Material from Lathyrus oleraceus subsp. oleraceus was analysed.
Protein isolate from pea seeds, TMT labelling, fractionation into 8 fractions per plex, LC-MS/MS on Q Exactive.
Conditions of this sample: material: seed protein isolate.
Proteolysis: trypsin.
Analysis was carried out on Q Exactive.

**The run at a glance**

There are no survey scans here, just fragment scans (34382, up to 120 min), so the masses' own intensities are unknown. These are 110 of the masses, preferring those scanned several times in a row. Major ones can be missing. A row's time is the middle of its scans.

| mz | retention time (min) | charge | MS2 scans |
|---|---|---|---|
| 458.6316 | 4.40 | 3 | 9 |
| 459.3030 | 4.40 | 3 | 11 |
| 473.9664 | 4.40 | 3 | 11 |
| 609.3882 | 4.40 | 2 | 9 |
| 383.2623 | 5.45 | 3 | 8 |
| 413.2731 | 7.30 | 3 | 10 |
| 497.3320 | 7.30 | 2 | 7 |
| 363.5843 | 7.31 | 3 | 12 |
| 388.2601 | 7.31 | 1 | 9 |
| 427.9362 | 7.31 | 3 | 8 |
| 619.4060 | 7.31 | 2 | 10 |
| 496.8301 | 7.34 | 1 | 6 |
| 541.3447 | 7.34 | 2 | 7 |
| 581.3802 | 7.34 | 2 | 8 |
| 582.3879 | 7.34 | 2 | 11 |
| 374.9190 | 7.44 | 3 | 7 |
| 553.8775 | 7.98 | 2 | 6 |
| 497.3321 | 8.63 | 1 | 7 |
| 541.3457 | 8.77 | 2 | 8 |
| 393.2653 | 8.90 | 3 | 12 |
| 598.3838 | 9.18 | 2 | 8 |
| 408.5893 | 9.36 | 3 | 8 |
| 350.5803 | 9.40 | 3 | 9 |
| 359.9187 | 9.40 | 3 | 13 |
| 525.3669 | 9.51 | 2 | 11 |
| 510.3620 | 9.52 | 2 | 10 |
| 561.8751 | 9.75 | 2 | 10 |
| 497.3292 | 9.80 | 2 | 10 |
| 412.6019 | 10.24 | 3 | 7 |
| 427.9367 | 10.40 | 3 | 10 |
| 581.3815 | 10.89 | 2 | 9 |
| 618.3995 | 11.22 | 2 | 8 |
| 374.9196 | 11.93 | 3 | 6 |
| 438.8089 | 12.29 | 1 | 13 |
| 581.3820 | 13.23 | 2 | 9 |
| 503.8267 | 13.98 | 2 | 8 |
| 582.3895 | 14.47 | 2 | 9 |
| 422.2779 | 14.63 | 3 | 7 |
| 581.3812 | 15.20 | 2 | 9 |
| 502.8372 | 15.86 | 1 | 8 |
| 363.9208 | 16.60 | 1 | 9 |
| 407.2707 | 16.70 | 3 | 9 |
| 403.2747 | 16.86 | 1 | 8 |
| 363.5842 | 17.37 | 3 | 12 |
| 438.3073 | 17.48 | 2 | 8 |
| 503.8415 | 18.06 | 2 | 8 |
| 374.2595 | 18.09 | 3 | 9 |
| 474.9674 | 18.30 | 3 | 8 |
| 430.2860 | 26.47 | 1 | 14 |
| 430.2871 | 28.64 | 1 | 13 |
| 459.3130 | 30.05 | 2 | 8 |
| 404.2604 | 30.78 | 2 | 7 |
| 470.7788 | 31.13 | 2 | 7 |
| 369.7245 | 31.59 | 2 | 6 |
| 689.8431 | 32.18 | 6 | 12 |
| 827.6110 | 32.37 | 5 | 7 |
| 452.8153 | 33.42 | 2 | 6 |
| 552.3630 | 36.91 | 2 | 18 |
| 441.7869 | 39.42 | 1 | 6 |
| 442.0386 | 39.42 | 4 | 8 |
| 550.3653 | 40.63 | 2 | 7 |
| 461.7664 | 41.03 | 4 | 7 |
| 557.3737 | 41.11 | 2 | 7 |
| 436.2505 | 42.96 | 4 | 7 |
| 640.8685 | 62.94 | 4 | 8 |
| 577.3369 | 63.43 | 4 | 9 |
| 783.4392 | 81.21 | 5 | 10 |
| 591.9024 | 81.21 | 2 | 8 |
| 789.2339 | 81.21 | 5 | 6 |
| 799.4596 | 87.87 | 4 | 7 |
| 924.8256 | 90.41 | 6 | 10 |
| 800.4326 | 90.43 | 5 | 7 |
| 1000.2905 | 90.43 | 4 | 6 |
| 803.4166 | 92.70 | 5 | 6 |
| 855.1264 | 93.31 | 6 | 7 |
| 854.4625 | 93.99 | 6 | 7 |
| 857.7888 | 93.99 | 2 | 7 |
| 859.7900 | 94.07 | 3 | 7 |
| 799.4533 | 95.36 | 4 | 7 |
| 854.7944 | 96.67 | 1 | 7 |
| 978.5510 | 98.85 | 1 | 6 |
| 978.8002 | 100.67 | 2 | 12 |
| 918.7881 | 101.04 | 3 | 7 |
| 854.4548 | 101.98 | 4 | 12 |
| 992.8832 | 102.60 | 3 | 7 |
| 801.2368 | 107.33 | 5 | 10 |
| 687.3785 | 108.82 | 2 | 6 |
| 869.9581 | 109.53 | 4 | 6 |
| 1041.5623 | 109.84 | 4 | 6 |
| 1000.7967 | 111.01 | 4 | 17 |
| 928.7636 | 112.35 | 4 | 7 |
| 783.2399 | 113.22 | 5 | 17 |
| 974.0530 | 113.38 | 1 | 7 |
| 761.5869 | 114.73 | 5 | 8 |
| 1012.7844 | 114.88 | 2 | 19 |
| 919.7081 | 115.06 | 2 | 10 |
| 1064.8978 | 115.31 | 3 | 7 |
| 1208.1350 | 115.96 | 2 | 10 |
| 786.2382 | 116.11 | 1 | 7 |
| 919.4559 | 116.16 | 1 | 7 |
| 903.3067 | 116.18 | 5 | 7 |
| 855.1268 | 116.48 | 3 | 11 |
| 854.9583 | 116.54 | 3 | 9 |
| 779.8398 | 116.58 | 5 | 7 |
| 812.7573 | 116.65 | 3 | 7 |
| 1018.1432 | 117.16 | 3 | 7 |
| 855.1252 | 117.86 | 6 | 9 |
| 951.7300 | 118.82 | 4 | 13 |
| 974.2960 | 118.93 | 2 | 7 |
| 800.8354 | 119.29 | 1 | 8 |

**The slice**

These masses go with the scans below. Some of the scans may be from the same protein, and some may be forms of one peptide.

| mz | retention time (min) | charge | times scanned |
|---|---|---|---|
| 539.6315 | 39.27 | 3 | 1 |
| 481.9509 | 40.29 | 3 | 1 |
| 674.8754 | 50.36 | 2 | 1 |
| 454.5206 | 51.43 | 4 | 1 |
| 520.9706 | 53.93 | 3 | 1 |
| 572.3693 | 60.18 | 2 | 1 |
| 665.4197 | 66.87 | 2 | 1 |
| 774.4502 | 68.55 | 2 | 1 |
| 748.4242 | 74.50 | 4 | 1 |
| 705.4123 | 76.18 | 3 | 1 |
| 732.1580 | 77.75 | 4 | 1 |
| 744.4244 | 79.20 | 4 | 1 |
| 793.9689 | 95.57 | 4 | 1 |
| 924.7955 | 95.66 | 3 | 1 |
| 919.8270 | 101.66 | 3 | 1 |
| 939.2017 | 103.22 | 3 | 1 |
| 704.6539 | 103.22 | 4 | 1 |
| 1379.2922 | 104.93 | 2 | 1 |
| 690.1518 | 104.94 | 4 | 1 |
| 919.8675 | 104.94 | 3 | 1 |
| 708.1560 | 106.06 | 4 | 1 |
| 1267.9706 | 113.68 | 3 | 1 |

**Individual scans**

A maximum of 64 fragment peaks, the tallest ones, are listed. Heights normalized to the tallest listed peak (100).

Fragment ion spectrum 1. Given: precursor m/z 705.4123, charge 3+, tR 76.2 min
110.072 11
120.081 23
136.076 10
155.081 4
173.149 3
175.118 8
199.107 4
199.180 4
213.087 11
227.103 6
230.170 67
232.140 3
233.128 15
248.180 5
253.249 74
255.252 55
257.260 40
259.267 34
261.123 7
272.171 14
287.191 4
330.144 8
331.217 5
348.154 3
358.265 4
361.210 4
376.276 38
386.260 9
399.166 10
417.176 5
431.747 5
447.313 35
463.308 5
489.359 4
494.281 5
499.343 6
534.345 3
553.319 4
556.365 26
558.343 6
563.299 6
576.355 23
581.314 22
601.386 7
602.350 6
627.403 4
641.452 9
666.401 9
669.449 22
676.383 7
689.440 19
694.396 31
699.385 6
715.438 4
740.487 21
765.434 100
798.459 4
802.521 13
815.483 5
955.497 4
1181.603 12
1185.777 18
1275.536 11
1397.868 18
Sequences that fit:
1) [TMT6plex]-TYSIAPYSSILLEAK[TMT6plex]	secure
Source protein: isoamylase (KIW84_051671, A0A9D4WN97)
Peak assignments:
  136.076 immonium Y
  230.170 cleaved tag
  330.144 int PYS-H2O
  331.217 b1
  348.154 int PYS
  358.265 y1-H2O
  376.276 y1
  447.313 y2
  494.281 b2
  553.319 a3
  558.343 y3-H2O
  563.299 b3-H2O
  576.355 y3
  581.314 b3
  666.401 a4
  676.383 b4-H2O
  689.440 y4
  694.396 b4
  765.434 b5
  802.521 y5
  1181.603 b9-H2O

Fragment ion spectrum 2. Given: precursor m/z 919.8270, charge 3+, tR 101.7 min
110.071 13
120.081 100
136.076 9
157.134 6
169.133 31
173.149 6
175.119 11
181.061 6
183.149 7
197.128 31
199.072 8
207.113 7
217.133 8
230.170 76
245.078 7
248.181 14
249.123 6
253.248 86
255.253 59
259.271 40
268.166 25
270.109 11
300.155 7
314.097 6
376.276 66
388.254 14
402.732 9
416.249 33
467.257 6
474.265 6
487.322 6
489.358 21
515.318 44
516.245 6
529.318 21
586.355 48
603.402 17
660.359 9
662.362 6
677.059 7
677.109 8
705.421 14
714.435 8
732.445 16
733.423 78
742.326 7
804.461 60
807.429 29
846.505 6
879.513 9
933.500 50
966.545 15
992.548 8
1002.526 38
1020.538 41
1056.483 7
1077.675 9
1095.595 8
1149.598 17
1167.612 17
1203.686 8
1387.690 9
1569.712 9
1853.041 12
Sequences that fit:
1) [TMT6plex]-WVAFAESFPVALDESFENLK[TMT6plex]	secure
Source protein: tRNA-binding domain-containing protein (KIW84_052162, A0A9D4WPD3)
Peak assignments:
  120.081 immonium F
  169.133 int PV-CO
  197.128 int PV
  230.170 cleaved tag
  245.078 int DE
  268.166 int PVA
  300.155 int ALD
  376.276 y1
  388.254 a1
  416.249 b1
  487.322 a2
  489.358 y2
  515.318 b2
  586.355 b3
  603.402 y3
  714.435 y4-H2O
  732.445 y4
  733.423 b4
  804.461 b5
  879.513 y5
  933.500 b6
  966.545 y6
  1002.526 b7-H2O
  1020.538 b7
  1095.595 y7
  1149.598 b8-H2O
  1167.612 b8

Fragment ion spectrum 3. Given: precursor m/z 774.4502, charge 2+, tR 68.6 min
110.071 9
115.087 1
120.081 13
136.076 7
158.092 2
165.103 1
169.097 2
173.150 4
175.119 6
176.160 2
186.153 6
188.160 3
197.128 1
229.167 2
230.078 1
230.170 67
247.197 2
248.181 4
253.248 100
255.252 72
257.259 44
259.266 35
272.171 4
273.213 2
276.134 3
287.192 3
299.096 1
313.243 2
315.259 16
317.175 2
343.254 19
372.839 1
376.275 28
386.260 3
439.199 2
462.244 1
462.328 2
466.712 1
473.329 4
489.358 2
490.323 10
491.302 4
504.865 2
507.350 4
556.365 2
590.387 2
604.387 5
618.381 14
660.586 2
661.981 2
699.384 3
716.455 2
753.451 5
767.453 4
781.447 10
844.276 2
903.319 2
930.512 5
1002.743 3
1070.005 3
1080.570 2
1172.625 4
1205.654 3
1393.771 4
Sequences that fit:
1) [TMT6plex]-LFQYYLDK[TMT6plex]	secure
Source protein: Protein RER1 (KIW84_074254, A0A9D4ZZP1)
Peak assignments:
  120.081 immonium F
  136.076 immonium Y
  230.170 cleaved tag
  315.259 a1
  343.254 b1
  376.275 y1
  439.199 int FQY
  462.328 a2
  490.323 b2
  491.302 y2
  590.387 a3
  604.387 y3
  618.381 b3
  753.451 a4
  767.453 y4
  781.447 b4
  930.512 y5
  1172.625 b7

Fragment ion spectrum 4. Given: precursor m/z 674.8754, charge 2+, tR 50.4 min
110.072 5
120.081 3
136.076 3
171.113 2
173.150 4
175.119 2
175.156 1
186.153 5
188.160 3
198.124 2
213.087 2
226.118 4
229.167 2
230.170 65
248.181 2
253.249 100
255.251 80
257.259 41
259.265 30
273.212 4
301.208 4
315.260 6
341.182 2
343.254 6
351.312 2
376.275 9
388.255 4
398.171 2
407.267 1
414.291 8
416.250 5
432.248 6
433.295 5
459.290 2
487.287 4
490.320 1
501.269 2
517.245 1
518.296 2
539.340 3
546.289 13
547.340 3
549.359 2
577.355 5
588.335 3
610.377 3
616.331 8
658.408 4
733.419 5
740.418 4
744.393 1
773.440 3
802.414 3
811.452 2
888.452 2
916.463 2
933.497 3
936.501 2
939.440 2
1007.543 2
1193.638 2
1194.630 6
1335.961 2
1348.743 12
Sequences that fit:
1) [TMT6plex]-WAEWNGK[TMT6plex]	probable
Source protein: isoamylase (KIW84_051671, A0A9D4WN97)
Peak assignments:
  230.170 cleaved tag
  376.275 y1
  388.255 a1
  416.250 b1
  433.295 y2
  459.290 a2
  487.287 b2
  547.340 y3
  588.335 a3
  616.331 b3
  733.419 y4
  802.414 b4
  933.497 y6
  1348.743 precursor

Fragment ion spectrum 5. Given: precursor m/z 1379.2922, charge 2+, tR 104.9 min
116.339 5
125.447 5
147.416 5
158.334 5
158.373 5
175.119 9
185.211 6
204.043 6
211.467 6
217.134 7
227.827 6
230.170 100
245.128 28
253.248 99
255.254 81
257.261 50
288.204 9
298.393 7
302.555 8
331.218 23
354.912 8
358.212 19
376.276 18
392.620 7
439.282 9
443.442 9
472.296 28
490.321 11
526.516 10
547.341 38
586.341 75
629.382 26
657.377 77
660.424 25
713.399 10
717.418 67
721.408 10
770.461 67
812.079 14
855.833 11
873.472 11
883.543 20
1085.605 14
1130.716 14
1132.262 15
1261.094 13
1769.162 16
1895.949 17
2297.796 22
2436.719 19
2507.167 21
Sequences that fit:
1) [TMT6plex]-ELNALLSDGSLADVPFLILGNK[TMT6plex]	secure
Source protein: a variant or close relative of small monomeric GTPase (KIW84_030634, A0A9D4XNF1)
Peak assignments:
  230.170 cleaved tag
  331.218 a1
  358.212 int PFL
  376.276 y1
  472.296 b2
  490.321 y2
  547.341 y3
  586.341 b3
  629.382 a4
  657.377 b4
  660.424 y4
  770.461 b5
  883.543 b6
  1085.605 b8
  1130.716 y8

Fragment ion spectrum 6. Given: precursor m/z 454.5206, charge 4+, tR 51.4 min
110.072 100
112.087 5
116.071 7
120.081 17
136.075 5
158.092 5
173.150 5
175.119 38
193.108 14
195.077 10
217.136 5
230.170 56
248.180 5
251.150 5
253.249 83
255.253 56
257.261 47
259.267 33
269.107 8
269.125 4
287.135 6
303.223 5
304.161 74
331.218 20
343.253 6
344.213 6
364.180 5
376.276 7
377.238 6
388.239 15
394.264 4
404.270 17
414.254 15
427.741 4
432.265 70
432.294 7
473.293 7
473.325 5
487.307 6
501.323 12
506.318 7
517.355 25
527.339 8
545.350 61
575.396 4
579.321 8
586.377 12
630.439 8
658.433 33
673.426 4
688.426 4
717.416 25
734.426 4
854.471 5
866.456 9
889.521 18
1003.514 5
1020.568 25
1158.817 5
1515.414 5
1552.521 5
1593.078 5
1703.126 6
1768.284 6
Sequences that fit:
1) [TMT6plex]-TTLLHMLK[TMT6plex]DER	secure
Source protein: small monomeric GTPase (KIW84_030634, A0A9D4XNF1)
Peak assignments:
  110.072 immonium H
  112.087 immonium R-NH3
  158.092 y1-NH3
  175.119 y1
  230.170 cleaved tag
  251.150 int LH
  269.107 int HM
  287.135 y2-NH3
  303.223 a1
  304.161 y2
  331.218 b1
  404.270 a2
  414.254 b2-H2O
  432.265 b2
  473.293 int K[TMT6plex]D
  517.355 a3
  527.339 b3-H2O
  545.350 b3
  579.321 y7++
  586.377 int LK[TMT6plex]D
  630.439 a4
  658.433 b4
  717.416 int MLK[TMT6plex]D
  1020.568 y6

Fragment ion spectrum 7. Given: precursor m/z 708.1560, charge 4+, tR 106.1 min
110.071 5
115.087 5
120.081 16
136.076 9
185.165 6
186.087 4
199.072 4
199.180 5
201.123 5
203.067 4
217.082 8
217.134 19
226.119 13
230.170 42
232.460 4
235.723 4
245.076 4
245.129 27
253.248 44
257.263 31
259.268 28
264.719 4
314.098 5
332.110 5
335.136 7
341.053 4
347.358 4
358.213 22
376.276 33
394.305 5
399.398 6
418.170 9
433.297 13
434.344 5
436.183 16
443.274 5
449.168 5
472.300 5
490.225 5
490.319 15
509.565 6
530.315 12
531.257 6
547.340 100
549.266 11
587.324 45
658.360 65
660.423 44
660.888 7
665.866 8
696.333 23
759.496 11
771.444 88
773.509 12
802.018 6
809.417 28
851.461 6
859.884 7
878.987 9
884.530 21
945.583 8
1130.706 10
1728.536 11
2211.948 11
Sequences that fit:
1) [TMT6plex]-ELDALLSDESLANVPFLILGNK[TMT6plex]	secure
Source protein: a variant or close relative of small monomeric GTPase (KIW84_030634, A0A9D4XNF1)
Peak assignments:
  120.081 immonium F
  186.087 int AN
  199.072 int ES-H2O
  201.123 int LS
  203.067 int SD
  217.082 int ES
  217.134 int PF-CO
  230.170 cleaved tag
  245.076 int DE
  245.129 int PF
  314.098 int SDE-H2O
  332.110 int SDE
  358.213 int PFL
  376.276 y1
  472.300 b2
  490.319 y2
  530.315 y3-NH3
  547.340 y3
  587.324 b3
  658.360 b4
  660.423 y4
  771.444 b5
  773.509 y5
  884.530 b6
  1130.706 y8

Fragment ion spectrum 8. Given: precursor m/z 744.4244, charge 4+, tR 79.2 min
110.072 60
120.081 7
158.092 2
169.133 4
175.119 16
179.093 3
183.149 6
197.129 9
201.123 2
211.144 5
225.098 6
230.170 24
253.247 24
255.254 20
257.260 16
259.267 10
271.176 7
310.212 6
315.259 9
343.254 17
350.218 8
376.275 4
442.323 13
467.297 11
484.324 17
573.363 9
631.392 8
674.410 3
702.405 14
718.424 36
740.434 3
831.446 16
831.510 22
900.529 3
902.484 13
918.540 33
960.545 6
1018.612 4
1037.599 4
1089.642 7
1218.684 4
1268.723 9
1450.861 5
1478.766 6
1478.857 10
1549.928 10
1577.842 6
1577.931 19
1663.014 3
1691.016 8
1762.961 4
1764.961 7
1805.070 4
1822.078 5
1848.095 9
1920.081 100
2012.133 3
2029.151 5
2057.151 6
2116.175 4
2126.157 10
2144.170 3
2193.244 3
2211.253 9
Sequences that fit:
1) [TMT6plex]-LVMEEAPLRPLVLGGDHSISFPVIR	secure
Source protein: arginase (KIW84_076429, A0A9D4VY69)
Peak assignments:
  110.072 immonium H
  120.081 immonium F
  158.092 y1-NH3
  169.133 int PV-CO
  175.119 y1
  183.149 int PL-CO
  197.129 int PV
  201.123 int SI
  211.144 int PL
  225.098 int HS
  230.170 cleaved tag
  271.176 y2-NH3
  310.212 int PLV
  315.259 a1
  343.254 b1
  442.323 b2
  467.297 y4-NH3
  484.324 y4
  573.363 b3
  631.392 y5
  674.410 a4
  702.405 b4
  718.424 y6
  831.446 b5
  831.510 y7
  900.529 y8-H2O
  902.484 b6
  918.540 y8
  960.545 b16++
  1268.723 b9
  1450.861 a11
  1478.857 b11
  1549.928 a12
  1577.931 b12
  1663.014 a13
  1691.016 b13
  1805.070 b15
  1920.081 b16
  2029.151 a17
  2057.151 b17
  2116.175 a18
  2126.157 b18-H2O
  2144.170 b18

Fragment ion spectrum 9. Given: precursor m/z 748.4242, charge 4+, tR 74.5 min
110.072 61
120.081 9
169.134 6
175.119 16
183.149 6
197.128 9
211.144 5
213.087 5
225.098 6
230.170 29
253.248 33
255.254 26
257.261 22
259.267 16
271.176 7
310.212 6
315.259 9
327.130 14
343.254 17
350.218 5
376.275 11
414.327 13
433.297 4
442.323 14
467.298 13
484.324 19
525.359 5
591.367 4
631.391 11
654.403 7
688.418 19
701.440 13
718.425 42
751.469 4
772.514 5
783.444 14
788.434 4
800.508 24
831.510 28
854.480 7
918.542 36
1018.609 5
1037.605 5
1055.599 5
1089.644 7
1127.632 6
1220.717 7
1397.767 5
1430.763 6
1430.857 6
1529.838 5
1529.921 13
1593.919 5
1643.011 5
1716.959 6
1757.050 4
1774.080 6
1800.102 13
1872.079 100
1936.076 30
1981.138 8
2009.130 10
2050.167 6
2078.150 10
Against scan 8, this peptide measures about 16.00 Da heavier. Recurring here: that scan's b1, b2, y1, y4, y5, y6, y7 and y8. Moved by the same mass: that scan's b12 to 1593.919, b16 to 1936.076.
Sequences that fit:
1) [TMT6plex]-LVM[Oxidation]EEAPLRPLVLGGDHSISFPVIR	probable
Source protein: arginase (KIW84_076429, A0A9D4VY69)
Peak assignments:
  110.072 immonium H
  120.081 immonium F
  175.119 y1
  230.170 cleaved tag
  271.176 y2-NH3
  310.212 int PLV
  315.259 a1
  343.254 b1
  414.327 a2
  442.323 b2
  467.298 y4-NH3
  484.324 y4
  525.359 b3-CH4SO
  631.391 y5
  654.403 b4-CH4SO
  718.425 y6
  783.444 b5-CH4SO
  831.510 y7
  854.480 b6-CH4SO
  918.542 y8
  1055.599 y9
  1220.717 b9-CH4SO
  1430.857 b11-CH4SO
  1529.921 b12-CH4SO
  1593.919 b12
  1643.011 b13-CH4SO
  1757.050 b15-CH4SO
  1872.079 b16-CH4SO
  1936.076 b16
  2009.130 b17-CH4SO
Probably co-isolated: [TMT6plex]-TILSGVPDNIVLTPGTGK[TMT6plex] (3+), giving y1 376.275, y2 433.297, y4 591.367, y5 688.418, b5 701.440, b6 800.508

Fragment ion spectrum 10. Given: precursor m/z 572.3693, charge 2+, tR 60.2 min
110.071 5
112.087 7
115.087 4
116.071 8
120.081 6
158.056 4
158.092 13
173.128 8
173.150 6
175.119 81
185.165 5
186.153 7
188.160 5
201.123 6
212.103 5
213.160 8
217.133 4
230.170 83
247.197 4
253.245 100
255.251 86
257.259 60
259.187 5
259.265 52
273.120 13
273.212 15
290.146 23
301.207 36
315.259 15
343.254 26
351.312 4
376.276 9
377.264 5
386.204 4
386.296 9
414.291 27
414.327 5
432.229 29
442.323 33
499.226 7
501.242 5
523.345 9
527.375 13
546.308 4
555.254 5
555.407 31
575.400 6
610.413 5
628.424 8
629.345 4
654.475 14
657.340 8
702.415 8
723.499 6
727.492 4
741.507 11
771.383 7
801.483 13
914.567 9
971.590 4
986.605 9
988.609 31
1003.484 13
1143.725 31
Sequences that fit:
1) [TMT6plex]-LVIVSLDR	secure
Source protein: Endoplasmic reticulum transmembrane protein (KIW84_075447, A0A9D4VVB5)
Peak assignments:
  112.087 immonium R-NH3
  158.092 y1-NH3
  175.119 y1
  230.170 cleaved tag
  273.120 y2-NH3
  290.146 y2
  315.259 a1
  343.254 b1
  386.204 y3-NH3
  414.327 a2
  442.323 b2
  555.407 b3
  654.475 b4
  702.415 y6
  723.499 b5-H2O
  741.507 b5
  801.483 y7
  1143.725 precursor

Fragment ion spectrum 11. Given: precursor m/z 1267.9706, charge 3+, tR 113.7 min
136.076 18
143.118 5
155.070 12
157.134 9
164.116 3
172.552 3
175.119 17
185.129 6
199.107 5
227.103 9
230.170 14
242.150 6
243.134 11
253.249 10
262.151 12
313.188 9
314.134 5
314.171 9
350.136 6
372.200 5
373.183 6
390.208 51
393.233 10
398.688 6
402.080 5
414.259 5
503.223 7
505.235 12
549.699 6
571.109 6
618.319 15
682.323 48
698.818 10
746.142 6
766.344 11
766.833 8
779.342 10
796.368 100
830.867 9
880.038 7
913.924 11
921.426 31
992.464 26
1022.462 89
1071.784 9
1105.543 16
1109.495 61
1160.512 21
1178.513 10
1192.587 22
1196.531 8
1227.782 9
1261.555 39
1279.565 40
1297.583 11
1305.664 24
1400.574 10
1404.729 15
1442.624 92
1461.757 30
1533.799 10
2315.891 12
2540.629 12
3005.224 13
Sequences that fit:
1) [TMT6plex]-YSSDNPESSTYAAGLALEALAGVISLASSEIDQSR	secure
Source protein: Dolichyl-diphosphooligosaccharide--protein glycosyltransferase subunit 2 (KIW84_032010, A0A9D5B1D2)
Peak assignments:
  136.076 immonium Y
  157.134 int LA-CO
  175.119 y1
  185.129 int LA
  199.107 int PE-CO
  227.103 int PE
  230.170 cleaved tag
  242.150 int AGL
  243.134 int LE
  262.151 y2
  313.188 int AAGL
  314.134 int PES
  314.171 int ALE
  372.200 y3-H2O
  373.183 y3-NH3
  390.208 y3
  393.233 b1
  505.235 y4
  618.319 y5
  682.323 b4
  779.342 b5-NH3
  796.368 b5
  921.426 y8
  992.464 y9
  1022.462 b7
  1105.543 y10
  1109.495 b8
  1178.513 b9-H2O
  1192.587 y11
  1196.531 b9
  1279.565 b10-H2O
  1297.583 b10
  1305.664 y12
  1404.729 y13
  1442.624 b11-H2O
  1461.757 y14

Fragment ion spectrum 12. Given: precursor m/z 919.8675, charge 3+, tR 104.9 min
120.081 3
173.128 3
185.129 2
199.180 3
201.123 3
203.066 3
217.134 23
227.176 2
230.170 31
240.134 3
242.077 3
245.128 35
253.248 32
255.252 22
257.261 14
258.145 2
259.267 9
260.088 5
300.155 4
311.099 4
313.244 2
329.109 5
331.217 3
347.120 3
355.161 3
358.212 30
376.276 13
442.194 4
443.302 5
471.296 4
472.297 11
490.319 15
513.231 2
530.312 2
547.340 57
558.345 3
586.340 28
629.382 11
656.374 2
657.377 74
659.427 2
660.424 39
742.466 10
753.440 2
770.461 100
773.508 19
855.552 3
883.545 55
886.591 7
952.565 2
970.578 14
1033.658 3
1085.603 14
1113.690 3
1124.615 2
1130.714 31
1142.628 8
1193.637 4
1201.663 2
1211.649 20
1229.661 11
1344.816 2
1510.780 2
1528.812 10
The same neutral mass as scan 5, at another charge and at about the same time. Shared peaks include scan 5's b5, b6, b8, y1, y2, y3, y4 and y8.
Sequences that fit:
1) [TMT6plex]-ELNALLSDGSLADVPFLILGNK[TMT6plex]	secure
Source protein: a variant or close relative of small monomeric GTPase (KIW84_030634, A0A9D4XNF1)
Peak assignments:
  120.081 immonium F
  173.128 int LS-CO
  185.129 int AL
  199.180 int LL-CO
  201.123 int LS
  203.066 int SD
  217.134 int PF-CO
  227.176 int LL
  230.170 cleaved tag
  240.134 int GSL-H2O
  242.077 int SDG-H2O
  245.128 int PF
  258.145 int GSL
  260.088 int SDG
  300.155 int LAD
  331.217 a1
  347.120 int SDGS
  358.212 int PFL
  376.276 y1
  471.296 int PFLI
  472.297 b2
  490.319 y2
  530.312 y3-NH3
  547.340 y3
  558.345 a3
  586.340 b3
  629.382 a4
  657.377 b4
  660.424 y4
  742.466 a5
  753.440 b5-NH3
  770.461 b5
  773.508 y5
  855.552 a6
  883.545 b6
  886.591 y6
  952.565 b7-H2O
  970.578 b7
  1033.658 y7
  1085.603 b8
  1113.690 y8-NH3
  1124.615 b9-H2O
  1130.714 y8
  1142.628 b9
  1201.663 a10
  1211.649 b10-H2O
  1229.661 b10
  1344.816 y10
  1528.812 b13

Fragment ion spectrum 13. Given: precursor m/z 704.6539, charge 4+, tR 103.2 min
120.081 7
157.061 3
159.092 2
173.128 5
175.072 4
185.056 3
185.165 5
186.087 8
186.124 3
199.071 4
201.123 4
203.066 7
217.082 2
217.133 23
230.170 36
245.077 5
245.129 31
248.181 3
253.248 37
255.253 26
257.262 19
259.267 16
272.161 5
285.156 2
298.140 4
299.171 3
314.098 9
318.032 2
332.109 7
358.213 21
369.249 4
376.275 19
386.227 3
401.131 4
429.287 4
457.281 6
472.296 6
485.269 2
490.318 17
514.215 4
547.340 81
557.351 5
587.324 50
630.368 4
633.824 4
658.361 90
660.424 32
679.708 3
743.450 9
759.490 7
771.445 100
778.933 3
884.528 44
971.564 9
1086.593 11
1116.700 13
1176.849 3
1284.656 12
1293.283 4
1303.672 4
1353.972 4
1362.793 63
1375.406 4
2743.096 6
Sequences that fit:
1) [TMT6plex]-ELDALLSDESLANVPFLVLGNK[TMT6plex]	secure
Source protein: small monomeric GTPase (KIW84_030634, A0A9D4XNF1)
Peak assignments:
  120.081 immonium F
  173.128 int LS-CO
  175.072 int SD-CO
  185.056 int SD-H2O
  186.087 int AN
  199.071 int ES-H2O
  201.123 int LS
  203.066 int SD
  217.082 int ES
  217.133 int PF-CO
  230.170 cleaved tag
  245.077 int DE
  245.129 int PF
  272.161 int SLA
  285.156 int ANV
  299.171 int LAN
  314.098 int SDE-H2O
  332.109 int SDE
  358.213 int PFL
  376.275 y1
  457.281 int VPFL
  472.296 b2
  490.318 y2
  547.340 y3
  587.324 b3
  630.368 a4
  658.361 b4
  660.424 y4
  743.450 a5
  759.490 y5
  771.445 b5
  884.528 b6
  971.564 b7
  1086.593 b8
  1116.700 y8
  1284.656 b10-H2O

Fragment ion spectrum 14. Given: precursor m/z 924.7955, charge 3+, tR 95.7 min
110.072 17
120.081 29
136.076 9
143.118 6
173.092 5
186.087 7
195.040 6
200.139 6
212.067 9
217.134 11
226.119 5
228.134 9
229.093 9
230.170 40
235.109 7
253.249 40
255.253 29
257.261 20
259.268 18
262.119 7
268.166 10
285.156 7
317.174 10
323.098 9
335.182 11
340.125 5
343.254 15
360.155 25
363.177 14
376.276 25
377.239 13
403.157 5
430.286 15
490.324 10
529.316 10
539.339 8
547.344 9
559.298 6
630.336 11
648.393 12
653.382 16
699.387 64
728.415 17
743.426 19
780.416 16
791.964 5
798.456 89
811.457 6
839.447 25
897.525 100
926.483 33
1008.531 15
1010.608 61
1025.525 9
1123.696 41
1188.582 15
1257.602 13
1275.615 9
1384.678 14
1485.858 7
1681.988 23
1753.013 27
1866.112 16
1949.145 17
Sequences that fit:
1) [TMT6plex]-FLGTYDFDSLPFDWGENYK[TMT6plex]	secure
Source protein: isoamylase (KIW84_051671, A0A9D4WN97)
Peak assignments:
  120.081 immonium F
  136.076 immonium Y
  230.170 cleaved tag
  360.155 int PFD
  376.276 y1
  377.239 b1
  490.324 b2
  539.339 y2
  547.344 b3
  648.393 b4
  653.382 y3
  811.457 b5
  839.447 y5
  926.483 b6
  1025.525 y6
  1188.582 b8
  1257.602 b9-H2O
  1275.615 b9
  1384.678 y9

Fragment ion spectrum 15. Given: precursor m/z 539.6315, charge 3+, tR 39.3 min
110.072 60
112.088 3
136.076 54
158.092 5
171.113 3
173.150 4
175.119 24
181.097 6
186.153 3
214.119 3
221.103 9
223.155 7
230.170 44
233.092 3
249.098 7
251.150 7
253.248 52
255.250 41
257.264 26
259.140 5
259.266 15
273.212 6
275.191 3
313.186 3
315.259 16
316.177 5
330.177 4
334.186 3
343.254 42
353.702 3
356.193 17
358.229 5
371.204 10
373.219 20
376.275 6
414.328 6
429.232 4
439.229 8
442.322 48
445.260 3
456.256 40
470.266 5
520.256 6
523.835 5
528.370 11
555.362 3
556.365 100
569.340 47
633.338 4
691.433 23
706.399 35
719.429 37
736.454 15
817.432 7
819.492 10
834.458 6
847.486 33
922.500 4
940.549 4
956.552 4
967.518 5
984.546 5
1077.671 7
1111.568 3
Sequences that fit:
1) [TMT6plex]-LVNYQHLM[Oxidation]PTR	secure
Source protein: 60S ribosomal protein L27 (KIW84_014168, A0A9D5BME2)
Peak assignments:
  110.072 immonium H
  112.088 immonium R-NH3
  136.076 immonium Y
  158.092 y1-NH3
  175.119 y1
  214.119 int VN
  223.155 int HL-CO
  230.170 cleaved tag
  251.150 int HL
  259.140 y2-NH3
  315.259 a1
  343.254 b1
  356.193 y3-NH3
  373.219 y3
  414.328 a2
  442.322 b2
  456.256 y4-CH4SO
  520.256 y4
  528.370 a3
  556.365 b3
  569.340 y5-CH4SO
  633.338 y5
  691.433 a4
  706.399 y6-CH4SO
  719.429 b4
  819.492 a5
  834.458 y7-CH4SO
  847.486 b5
  956.552 a6
  967.518 b6-NH3
  984.546 b6
  1111.568 y9-CH4SO

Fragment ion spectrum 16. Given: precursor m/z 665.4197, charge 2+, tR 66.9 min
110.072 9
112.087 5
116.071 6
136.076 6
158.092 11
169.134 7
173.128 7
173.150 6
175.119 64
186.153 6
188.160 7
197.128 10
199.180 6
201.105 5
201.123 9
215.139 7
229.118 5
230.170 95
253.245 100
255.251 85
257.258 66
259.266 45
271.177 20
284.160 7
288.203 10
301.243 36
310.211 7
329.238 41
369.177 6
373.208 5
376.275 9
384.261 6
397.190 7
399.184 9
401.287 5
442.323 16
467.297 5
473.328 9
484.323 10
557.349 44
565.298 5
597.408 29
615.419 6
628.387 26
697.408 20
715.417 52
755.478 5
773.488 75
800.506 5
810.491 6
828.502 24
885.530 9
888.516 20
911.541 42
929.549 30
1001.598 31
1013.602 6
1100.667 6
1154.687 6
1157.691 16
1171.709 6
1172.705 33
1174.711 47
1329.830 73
Sequences that fit:
1) [TMT6plex]-VIDASLTLIR	secure
Source protein: arginase (KIW84_076429, A0A9D4VY69)
Peak assignments:
  112.087 immonium R-NH3
  158.092 y1-NH3
  173.128 int SL-CO
  175.119 y1
  197.128 int LT-H2O
  201.123 int SL
  215.139 int LT
  229.118 int ID
  230.170 cleaved tag
  271.177 y2-NH3
  288.203 y2
  301.243 a1
  329.238 b1
  373.208 int ASLT
  384.261 y3-NH3
  401.287 y3
  442.323 b2
  484.323 y4-H2O
  557.349 b3
  597.408 y5-H2O
  615.419 y5
  628.387 b4
  697.408 b5-H2O
  715.417 b5
  755.478 y7-H2O
  773.488 y7
  800.506 a6
  810.491 b6-H2O
  828.502 b6
  888.516 y8
  911.541 b7-H2O
  929.549 b7
  1001.598 y9
  1329.830 precursor

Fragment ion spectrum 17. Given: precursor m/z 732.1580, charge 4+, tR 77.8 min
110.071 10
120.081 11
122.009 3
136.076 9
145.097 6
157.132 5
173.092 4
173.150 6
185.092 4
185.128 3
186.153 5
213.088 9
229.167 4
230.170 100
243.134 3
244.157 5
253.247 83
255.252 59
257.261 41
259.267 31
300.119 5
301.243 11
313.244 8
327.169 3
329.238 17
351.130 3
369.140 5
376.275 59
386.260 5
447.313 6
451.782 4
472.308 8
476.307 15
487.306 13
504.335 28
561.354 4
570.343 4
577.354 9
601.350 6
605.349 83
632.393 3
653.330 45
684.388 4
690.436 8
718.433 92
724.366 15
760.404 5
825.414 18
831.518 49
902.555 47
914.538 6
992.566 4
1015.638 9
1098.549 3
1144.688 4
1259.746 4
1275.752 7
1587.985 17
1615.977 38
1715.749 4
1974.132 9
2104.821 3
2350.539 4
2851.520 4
Sequences that fit:
1) [+229.1629]-VFEILALENK[+229.1629]PDSSVTAC[+45.9877]QK[+229.1629]	probable
Source protein: Dolichyl-diphosphooligosaccharide--protein glycosyltransferase subunit 2 (KIW84_032010, A0A9D5B1D2)
Peak assignments:
  120.081 immonium F
  145.097 int TA-CO
  157.132 int LA-CO
  173.092 int TA
  185.092 int PD-CO
  185.128 int LA
  213.088 int PD
  230.170 cleaved tag
  243.134 int EI
  244.157 y2-NH3++
  300.119 int PDS
  301.243 a1
  327.169 y3++
  329.238 b1
  376.275 y1
  472.308 int NK[+229.1629]
  476.307 b2
  487.306 y2-NH3
  504.335 y2
  570.343 int K[+229.1629]PD
  577.354 a3
  601.350 int ENK[+229.1629]
  605.349 b3
  653.330 y3
  684.388 int NK[+229.1629]PD
  690.436 a4
  718.433 b4
  724.366 y4
  825.414 y5
  831.518 b5
  902.555 b6
  914.538 b12++
  992.566 b14-H2O++
  1015.638 b7
  1098.549 y8
  1144.688 b8
  1587.985 a10
  1615.977 b10

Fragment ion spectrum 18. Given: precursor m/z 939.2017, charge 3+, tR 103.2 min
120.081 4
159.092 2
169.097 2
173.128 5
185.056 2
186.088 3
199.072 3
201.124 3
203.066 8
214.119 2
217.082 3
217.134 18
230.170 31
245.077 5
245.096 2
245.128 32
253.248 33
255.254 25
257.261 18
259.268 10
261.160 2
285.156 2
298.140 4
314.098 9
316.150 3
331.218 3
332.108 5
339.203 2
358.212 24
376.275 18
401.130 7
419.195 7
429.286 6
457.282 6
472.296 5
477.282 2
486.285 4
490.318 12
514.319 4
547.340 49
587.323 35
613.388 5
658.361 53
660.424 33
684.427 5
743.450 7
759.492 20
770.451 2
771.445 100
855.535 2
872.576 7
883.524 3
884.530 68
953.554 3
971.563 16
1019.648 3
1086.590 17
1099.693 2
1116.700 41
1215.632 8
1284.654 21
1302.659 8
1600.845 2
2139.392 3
The same neutral mass as scan 13, at another charge and at about the same time. Shared peaks include scan 13's b7, b8, y1, y2, y3, y4, y5 and y8.
Sequences that fit:
1) [TMT6plex]-ELDALLSDESLANVPFLVLGNK[TMT6plex]	secure
Source protein: small monomeric GTPase (KIW84_030634, A0A9D4XNF1)
Peak assignments:
  120.081 immonium F
  173.128 int LS-CO
  185.056 int SD-H2O
  186.088 int AN
  199.072 int ES-H2O
  201.124 int LS
  203.066 int SD
  214.119 int NV
  217.082 int ES
  217.134 int PF-CO
  230.170 cleaved tag
  245.077 int DE
  245.128 int PF
  261.160 int FL
  285.156 int ANV
  298.140 int LSD-H2O
  314.098 int SDE-H2O
  316.150 int LSD
  331.218 a1
  332.108 int SDE
  358.212 int PFL
  376.275 y1
  457.282 int VPFL
  472.296 b2
  490.318 y2
  547.340 y3
  587.323 b3
  658.361 b4
  660.424 y4
  743.450 a5
  759.492 y5
  771.445 b5
  872.576 y6
  884.530 b6
  953.554 b7-H2O
  971.563 b7
  1019.648 y7
  1086.590 b8
  1116.700 y8
  1215.632 b9
  1284.654 b10-H2O
  1302.659 b10

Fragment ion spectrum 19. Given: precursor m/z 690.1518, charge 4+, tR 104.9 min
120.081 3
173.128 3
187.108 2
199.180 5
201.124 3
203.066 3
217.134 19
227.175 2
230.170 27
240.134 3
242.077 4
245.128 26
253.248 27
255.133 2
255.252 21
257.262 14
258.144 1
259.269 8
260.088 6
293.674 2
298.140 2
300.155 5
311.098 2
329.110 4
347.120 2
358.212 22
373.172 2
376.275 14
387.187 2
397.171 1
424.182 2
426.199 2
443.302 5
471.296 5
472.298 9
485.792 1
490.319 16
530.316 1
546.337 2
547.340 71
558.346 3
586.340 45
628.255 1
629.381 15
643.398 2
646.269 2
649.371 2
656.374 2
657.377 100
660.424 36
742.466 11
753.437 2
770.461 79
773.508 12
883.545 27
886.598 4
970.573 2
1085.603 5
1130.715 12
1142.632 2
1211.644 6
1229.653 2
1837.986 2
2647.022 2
The same neutral mass as scan 12, at another charge and at about the same time. Shared peaks include scan 12's b10, y1, y2, y3, y4, y5, y6 and y8.
Sequences that fit:
1) [TMT6plex]-ELNALLSDGSLADVPFLILGNK[TMT6plex]	secure
Source protein: a variant or close relative of small monomeric GTPase (KIW84_030634, A0A9D4XNF1)
Peak assignments:
  120.081 immonium F
  173.128 int LS-CO
  199.180 int LL-CO
  201.124 int LS
  203.066 int SD
  217.134 int PF-CO
  227.175 int LL
  230.170 cleaved tag
  240.134 int GSL-H2O
  242.077 int SDG-H2O
  245.128 int PF
  258.144 int GSL
  260.088 int SDG
  300.155 int LAD
  347.120 int SDGS
  358.212 int PFL
  373.172 int LSDG
  376.275 y1
  387.187 int SLAD
  471.296 int PFLI
  472.298 b2
  490.319 y2
  530.316 y3-NH3
  547.340 y3
  558.346 a3
  586.340 b3
  629.381 a4
  643.398 y4-NH3
  657.377 b4
  660.424 y4
  742.466 a5
  753.437 b5-NH3
  770.461 b5
  773.508 y5
  883.545 b6
  886.598 y6
  970.573 b7
  1085.603 b8
  1130.715 y8
  1142.632 b9
  1211.644 b10-H2O
  1229.653 b10

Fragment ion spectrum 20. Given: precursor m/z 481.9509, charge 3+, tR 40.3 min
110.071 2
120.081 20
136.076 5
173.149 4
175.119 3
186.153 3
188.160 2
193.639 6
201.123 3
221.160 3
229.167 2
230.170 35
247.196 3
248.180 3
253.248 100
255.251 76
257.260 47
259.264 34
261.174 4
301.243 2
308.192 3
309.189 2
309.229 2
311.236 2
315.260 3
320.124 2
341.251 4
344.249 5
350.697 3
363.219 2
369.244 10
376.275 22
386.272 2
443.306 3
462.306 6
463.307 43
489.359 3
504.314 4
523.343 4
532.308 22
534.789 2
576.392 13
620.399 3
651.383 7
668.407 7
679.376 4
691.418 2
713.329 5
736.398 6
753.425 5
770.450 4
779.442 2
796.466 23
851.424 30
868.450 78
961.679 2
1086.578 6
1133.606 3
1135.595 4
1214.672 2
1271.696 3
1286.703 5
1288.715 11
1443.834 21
Sequences that fit:
1) [TMT6plex]-RYFGDISK[TMT6plex]	secure
Source protein: isoamylase (KIW84_051671, A0A9D4WN97)
Peak assignments:
  120.081 immonium F
  136.076 immonium Y
  193.639 b1++
  230.170 cleaved tag
  320.124 int FGD
  376.275 y1
  386.272 b1
  463.307 y2
  532.308 b2-NH3
  534.789 b7++
  576.392 y3
  668.407 a3
  679.376 b3-NH3
  691.418 y4
  736.398 b4-NH3
  753.425 b4
  851.424 b5-NH3
  868.450 b5
  1443.834 precursor

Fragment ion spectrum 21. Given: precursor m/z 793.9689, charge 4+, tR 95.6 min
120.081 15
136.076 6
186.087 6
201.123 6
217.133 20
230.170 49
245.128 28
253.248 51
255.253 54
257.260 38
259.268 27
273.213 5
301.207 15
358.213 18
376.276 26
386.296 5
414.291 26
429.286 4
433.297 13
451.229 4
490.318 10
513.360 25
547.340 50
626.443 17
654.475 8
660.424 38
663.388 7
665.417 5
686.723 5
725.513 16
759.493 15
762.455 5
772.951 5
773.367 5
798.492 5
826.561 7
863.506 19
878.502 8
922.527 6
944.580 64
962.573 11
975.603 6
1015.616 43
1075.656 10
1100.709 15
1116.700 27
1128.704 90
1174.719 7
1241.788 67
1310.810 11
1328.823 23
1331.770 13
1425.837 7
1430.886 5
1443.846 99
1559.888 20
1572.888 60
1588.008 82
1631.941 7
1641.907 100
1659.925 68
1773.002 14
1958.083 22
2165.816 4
Against scan 13, the neutral mass is about 357.26 Da heavier. Recurring here: that scan's y1, y2, y3, y4, y5 and y8. Moved by the same mass: that scan's b3 to 944.580 (b4 here), b4 to 1015.616 (b5 here), b5 to 1128.704 (b6 here), b6 to 1241.788 (b7 here), b7 to 1328.823 (b8 here).
Sequences that fit:
1) [TMT6plex]-K[TMT6plex]ELDALLSDESLANVPFLVLGNK[TMT6plex]	secure
Source protein: small monomeric GTPase (KIW84_030634, A0A9D4XNF1)
Peak assignments:
  120.081 immonium F
  186.087 int AN
  201.123 int LS
  217.133 int PF-CO
  230.170 cleaved tag
  245.128 int PF
  358.213 int PFL
  376.276 y1
  490.318 y2
  547.340 y3
  660.424 y4
  759.493 y5
  922.527 b13++
  944.580 b4
  1015.616 b5
  1100.709 a6
  1116.700 y8
  1128.704 b6
  1241.788 b7
  1310.810 b8-H2O
  1328.823 b8
  1425.837 b9-H2O
  1443.846 b9
  1572.888 b10
  1641.907 b11-H2O
  1659.925 b11
  1773.002 b12
  1958.083 b14

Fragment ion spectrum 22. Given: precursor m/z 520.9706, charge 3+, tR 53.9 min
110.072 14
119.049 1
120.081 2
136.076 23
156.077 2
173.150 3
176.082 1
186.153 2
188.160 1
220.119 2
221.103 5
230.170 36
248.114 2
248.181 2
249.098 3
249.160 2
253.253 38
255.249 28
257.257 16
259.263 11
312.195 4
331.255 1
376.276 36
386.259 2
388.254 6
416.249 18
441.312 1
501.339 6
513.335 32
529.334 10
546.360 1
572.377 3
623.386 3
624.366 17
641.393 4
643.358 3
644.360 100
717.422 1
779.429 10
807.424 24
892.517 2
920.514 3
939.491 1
Sequences that fit:
1) [TMT6plex]-WIDYIQHK[TMT6plex]	secure
Source protein: tRNA-binding domain-containing protein (KIW84_052162, A0A9D4WPD3)
Peak assignments:
  110.072 immonium H
  136.076 immonium Y
  230.170 cleaved tag
  376.276 y1
  388.254 a1
  416.249 b1
  501.339 a2
  513.335 y2
  529.334 b2
  623.386 y3-H2O
  624.366 y3-NH3
  641.393 y3
  644.360 b3
  779.429 a4
  807.424 b4
  892.517 a5
  920.514 b5

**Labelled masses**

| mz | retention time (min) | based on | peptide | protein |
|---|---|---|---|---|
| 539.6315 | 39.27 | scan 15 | [TMT6plex]-LVNYQHLM[Oxidation]PTR | 60S ribosomal protein L27 (A0A9D5BME2) |
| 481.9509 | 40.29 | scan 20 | [TMT6plex]-RYFGDISK[TMT6plex] | isoamylase (A0A9D4WN97) |
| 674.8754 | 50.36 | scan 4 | [TMT6plex]-WAEWNGK[TMT6plex] | isoamylase (A0A9D4WN97) |
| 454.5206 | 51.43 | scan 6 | [TMT6plex]-TTLLHMLK[TMT6plex]DER | small monomeric GTPase (A0A9D4XNF1) |
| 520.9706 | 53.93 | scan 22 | [TMT6plex]-WIDYIQHK[TMT6plex] | tRNA-binding domain-containing protein (A0A9D4WPD3) |
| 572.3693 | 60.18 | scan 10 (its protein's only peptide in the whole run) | [TMT6plex]-LVIVSLDR | Endoplasmic reticulum transmembrane protein (A0A9D4VVB5) (rests on one peptide) |
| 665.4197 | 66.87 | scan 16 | [TMT6plex]-VIDASLTLIR | arginase (A0A9D4VY69) |
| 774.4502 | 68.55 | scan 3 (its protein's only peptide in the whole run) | [TMT6plex]-LFQYYLDK[TMT6plex] | Protein RER1 (A0A9D4ZZP1) (rests on one peptide) |
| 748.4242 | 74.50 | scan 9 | [TMT6plex]-LVM[Oxidation]EEAPLRPLVLGGDHSISFPVIR | arginase (A0A9D4VY69) |
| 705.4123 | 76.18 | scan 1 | [TMT6plex]-TYSIAPYSSILLEAK[TMT6plex] | isoamylase (A0A9D4WN97) |
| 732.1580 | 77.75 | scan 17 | [+229.1629]-VFEILALENK[+229.1629]PDSSVTAC[+45.9877]QK[+229.1629] | Dolichyl-diphosphooligosaccharide--protein glycosyltransferase subunit 2 (A0A9D5B1D2) |
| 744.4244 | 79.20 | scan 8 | [TMT6plex]-LVMEEAPLRPLVLGGDHSISFPVIR | arginase (A0A9D4VY69) |
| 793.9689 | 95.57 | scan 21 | [TMT6plex]-K[TMT6plex]ELDALLSDESLANVPFLVLGNK[TMT6plex] | small monomeric GTPase (A0A9D4XNF1) |
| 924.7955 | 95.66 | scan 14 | [TMT6plex]-FLGTYDFDSLPFDWGENYK[TMT6plex] | isoamylase (A0A9D4WN97) |
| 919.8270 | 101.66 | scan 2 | [TMT6plex]-WVAFAESFPVALDESFENLK[TMT6plex] | tRNA-binding domain-containing protein (A0A9D4WPD3) |
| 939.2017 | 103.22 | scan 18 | [TMT6plex]-ELDALLSDESLANVPFLVLGNK[TMT6plex] | small monomeric GTPase (A0A9D4XNF1) |
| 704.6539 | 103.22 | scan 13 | [TMT6plex]-ELDALLSDESLANVPFLVLGNK[TMT6plex] | small monomeric GTPase (A0A9D4XNF1) |
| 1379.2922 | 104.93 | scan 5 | [TMT6plex]-ELNALLSDGSLADVPFLILGNK[TMT6plex] | a variant or close relative of small monomeric GTPase (A0A9D4XNF1) |
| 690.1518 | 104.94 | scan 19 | [TMT6plex]-ELNALLSDGSLADVPFLILGNK[TMT6plex] | a variant or close relative of small monomeric GTPase (A0A9D4XNF1) |
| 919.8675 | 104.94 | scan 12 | [TMT6plex]-ELNALLSDGSLADVPFLILGNK[TMT6plex] | a variant or close relative of small monomeric GTPase (A0A9D4XNF1) |
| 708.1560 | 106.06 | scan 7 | [TMT6plex]-ELDALLSDESLANVPFLILGNK[TMT6plex] | a variant or close relative of small monomeric GTPase (A0A9D4XNF1) |
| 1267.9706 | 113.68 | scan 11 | [TMT6plex]-YSSDNPESSTYAAGLALEALAGVISLASSEIDQSR | Dolichyl-diphosphooligosaccharide--protein glycosyltransferase subunit 2 (A0A9D5B1D2) |

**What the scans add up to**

- Scans 1, 4, 14 and 20: 4 peptides of isoamylase (KIW84_051671, A0A9D4WN97). These scans cover residues 218-225, 230-248, 505-511 and 770-784 of its 785 residues.
- Scans 2 and 22: 2 peptides of tRNA-binding domain-containing protein (KIW84_052162, A0A9D4WPD3). These scans cover residues 59-78 and 129-136 of its 403 residues.
- Scans 5, 6, 7, 12, 13, 18, 19 and 21: 5 peptides of small monomeric GTPase (KIW84_030634, A0A9D4XNF1) or of its close relatives.
- Scans 8, 9 and 16: 2 peptides of arginase (KIW84_076429, A0A9D4VY69). These scans cover residues 32-41 and 141-165 of its 338 residues.
- Scans 11 and 17: 2 peptides of Dolichyl-diphosphooligosaccharide--protein glycosyltransferase subunit 2 (KIW84_032010, A0A9D5B1D2). These scans cover residues 55-74 and 170-204 of its 687 residues.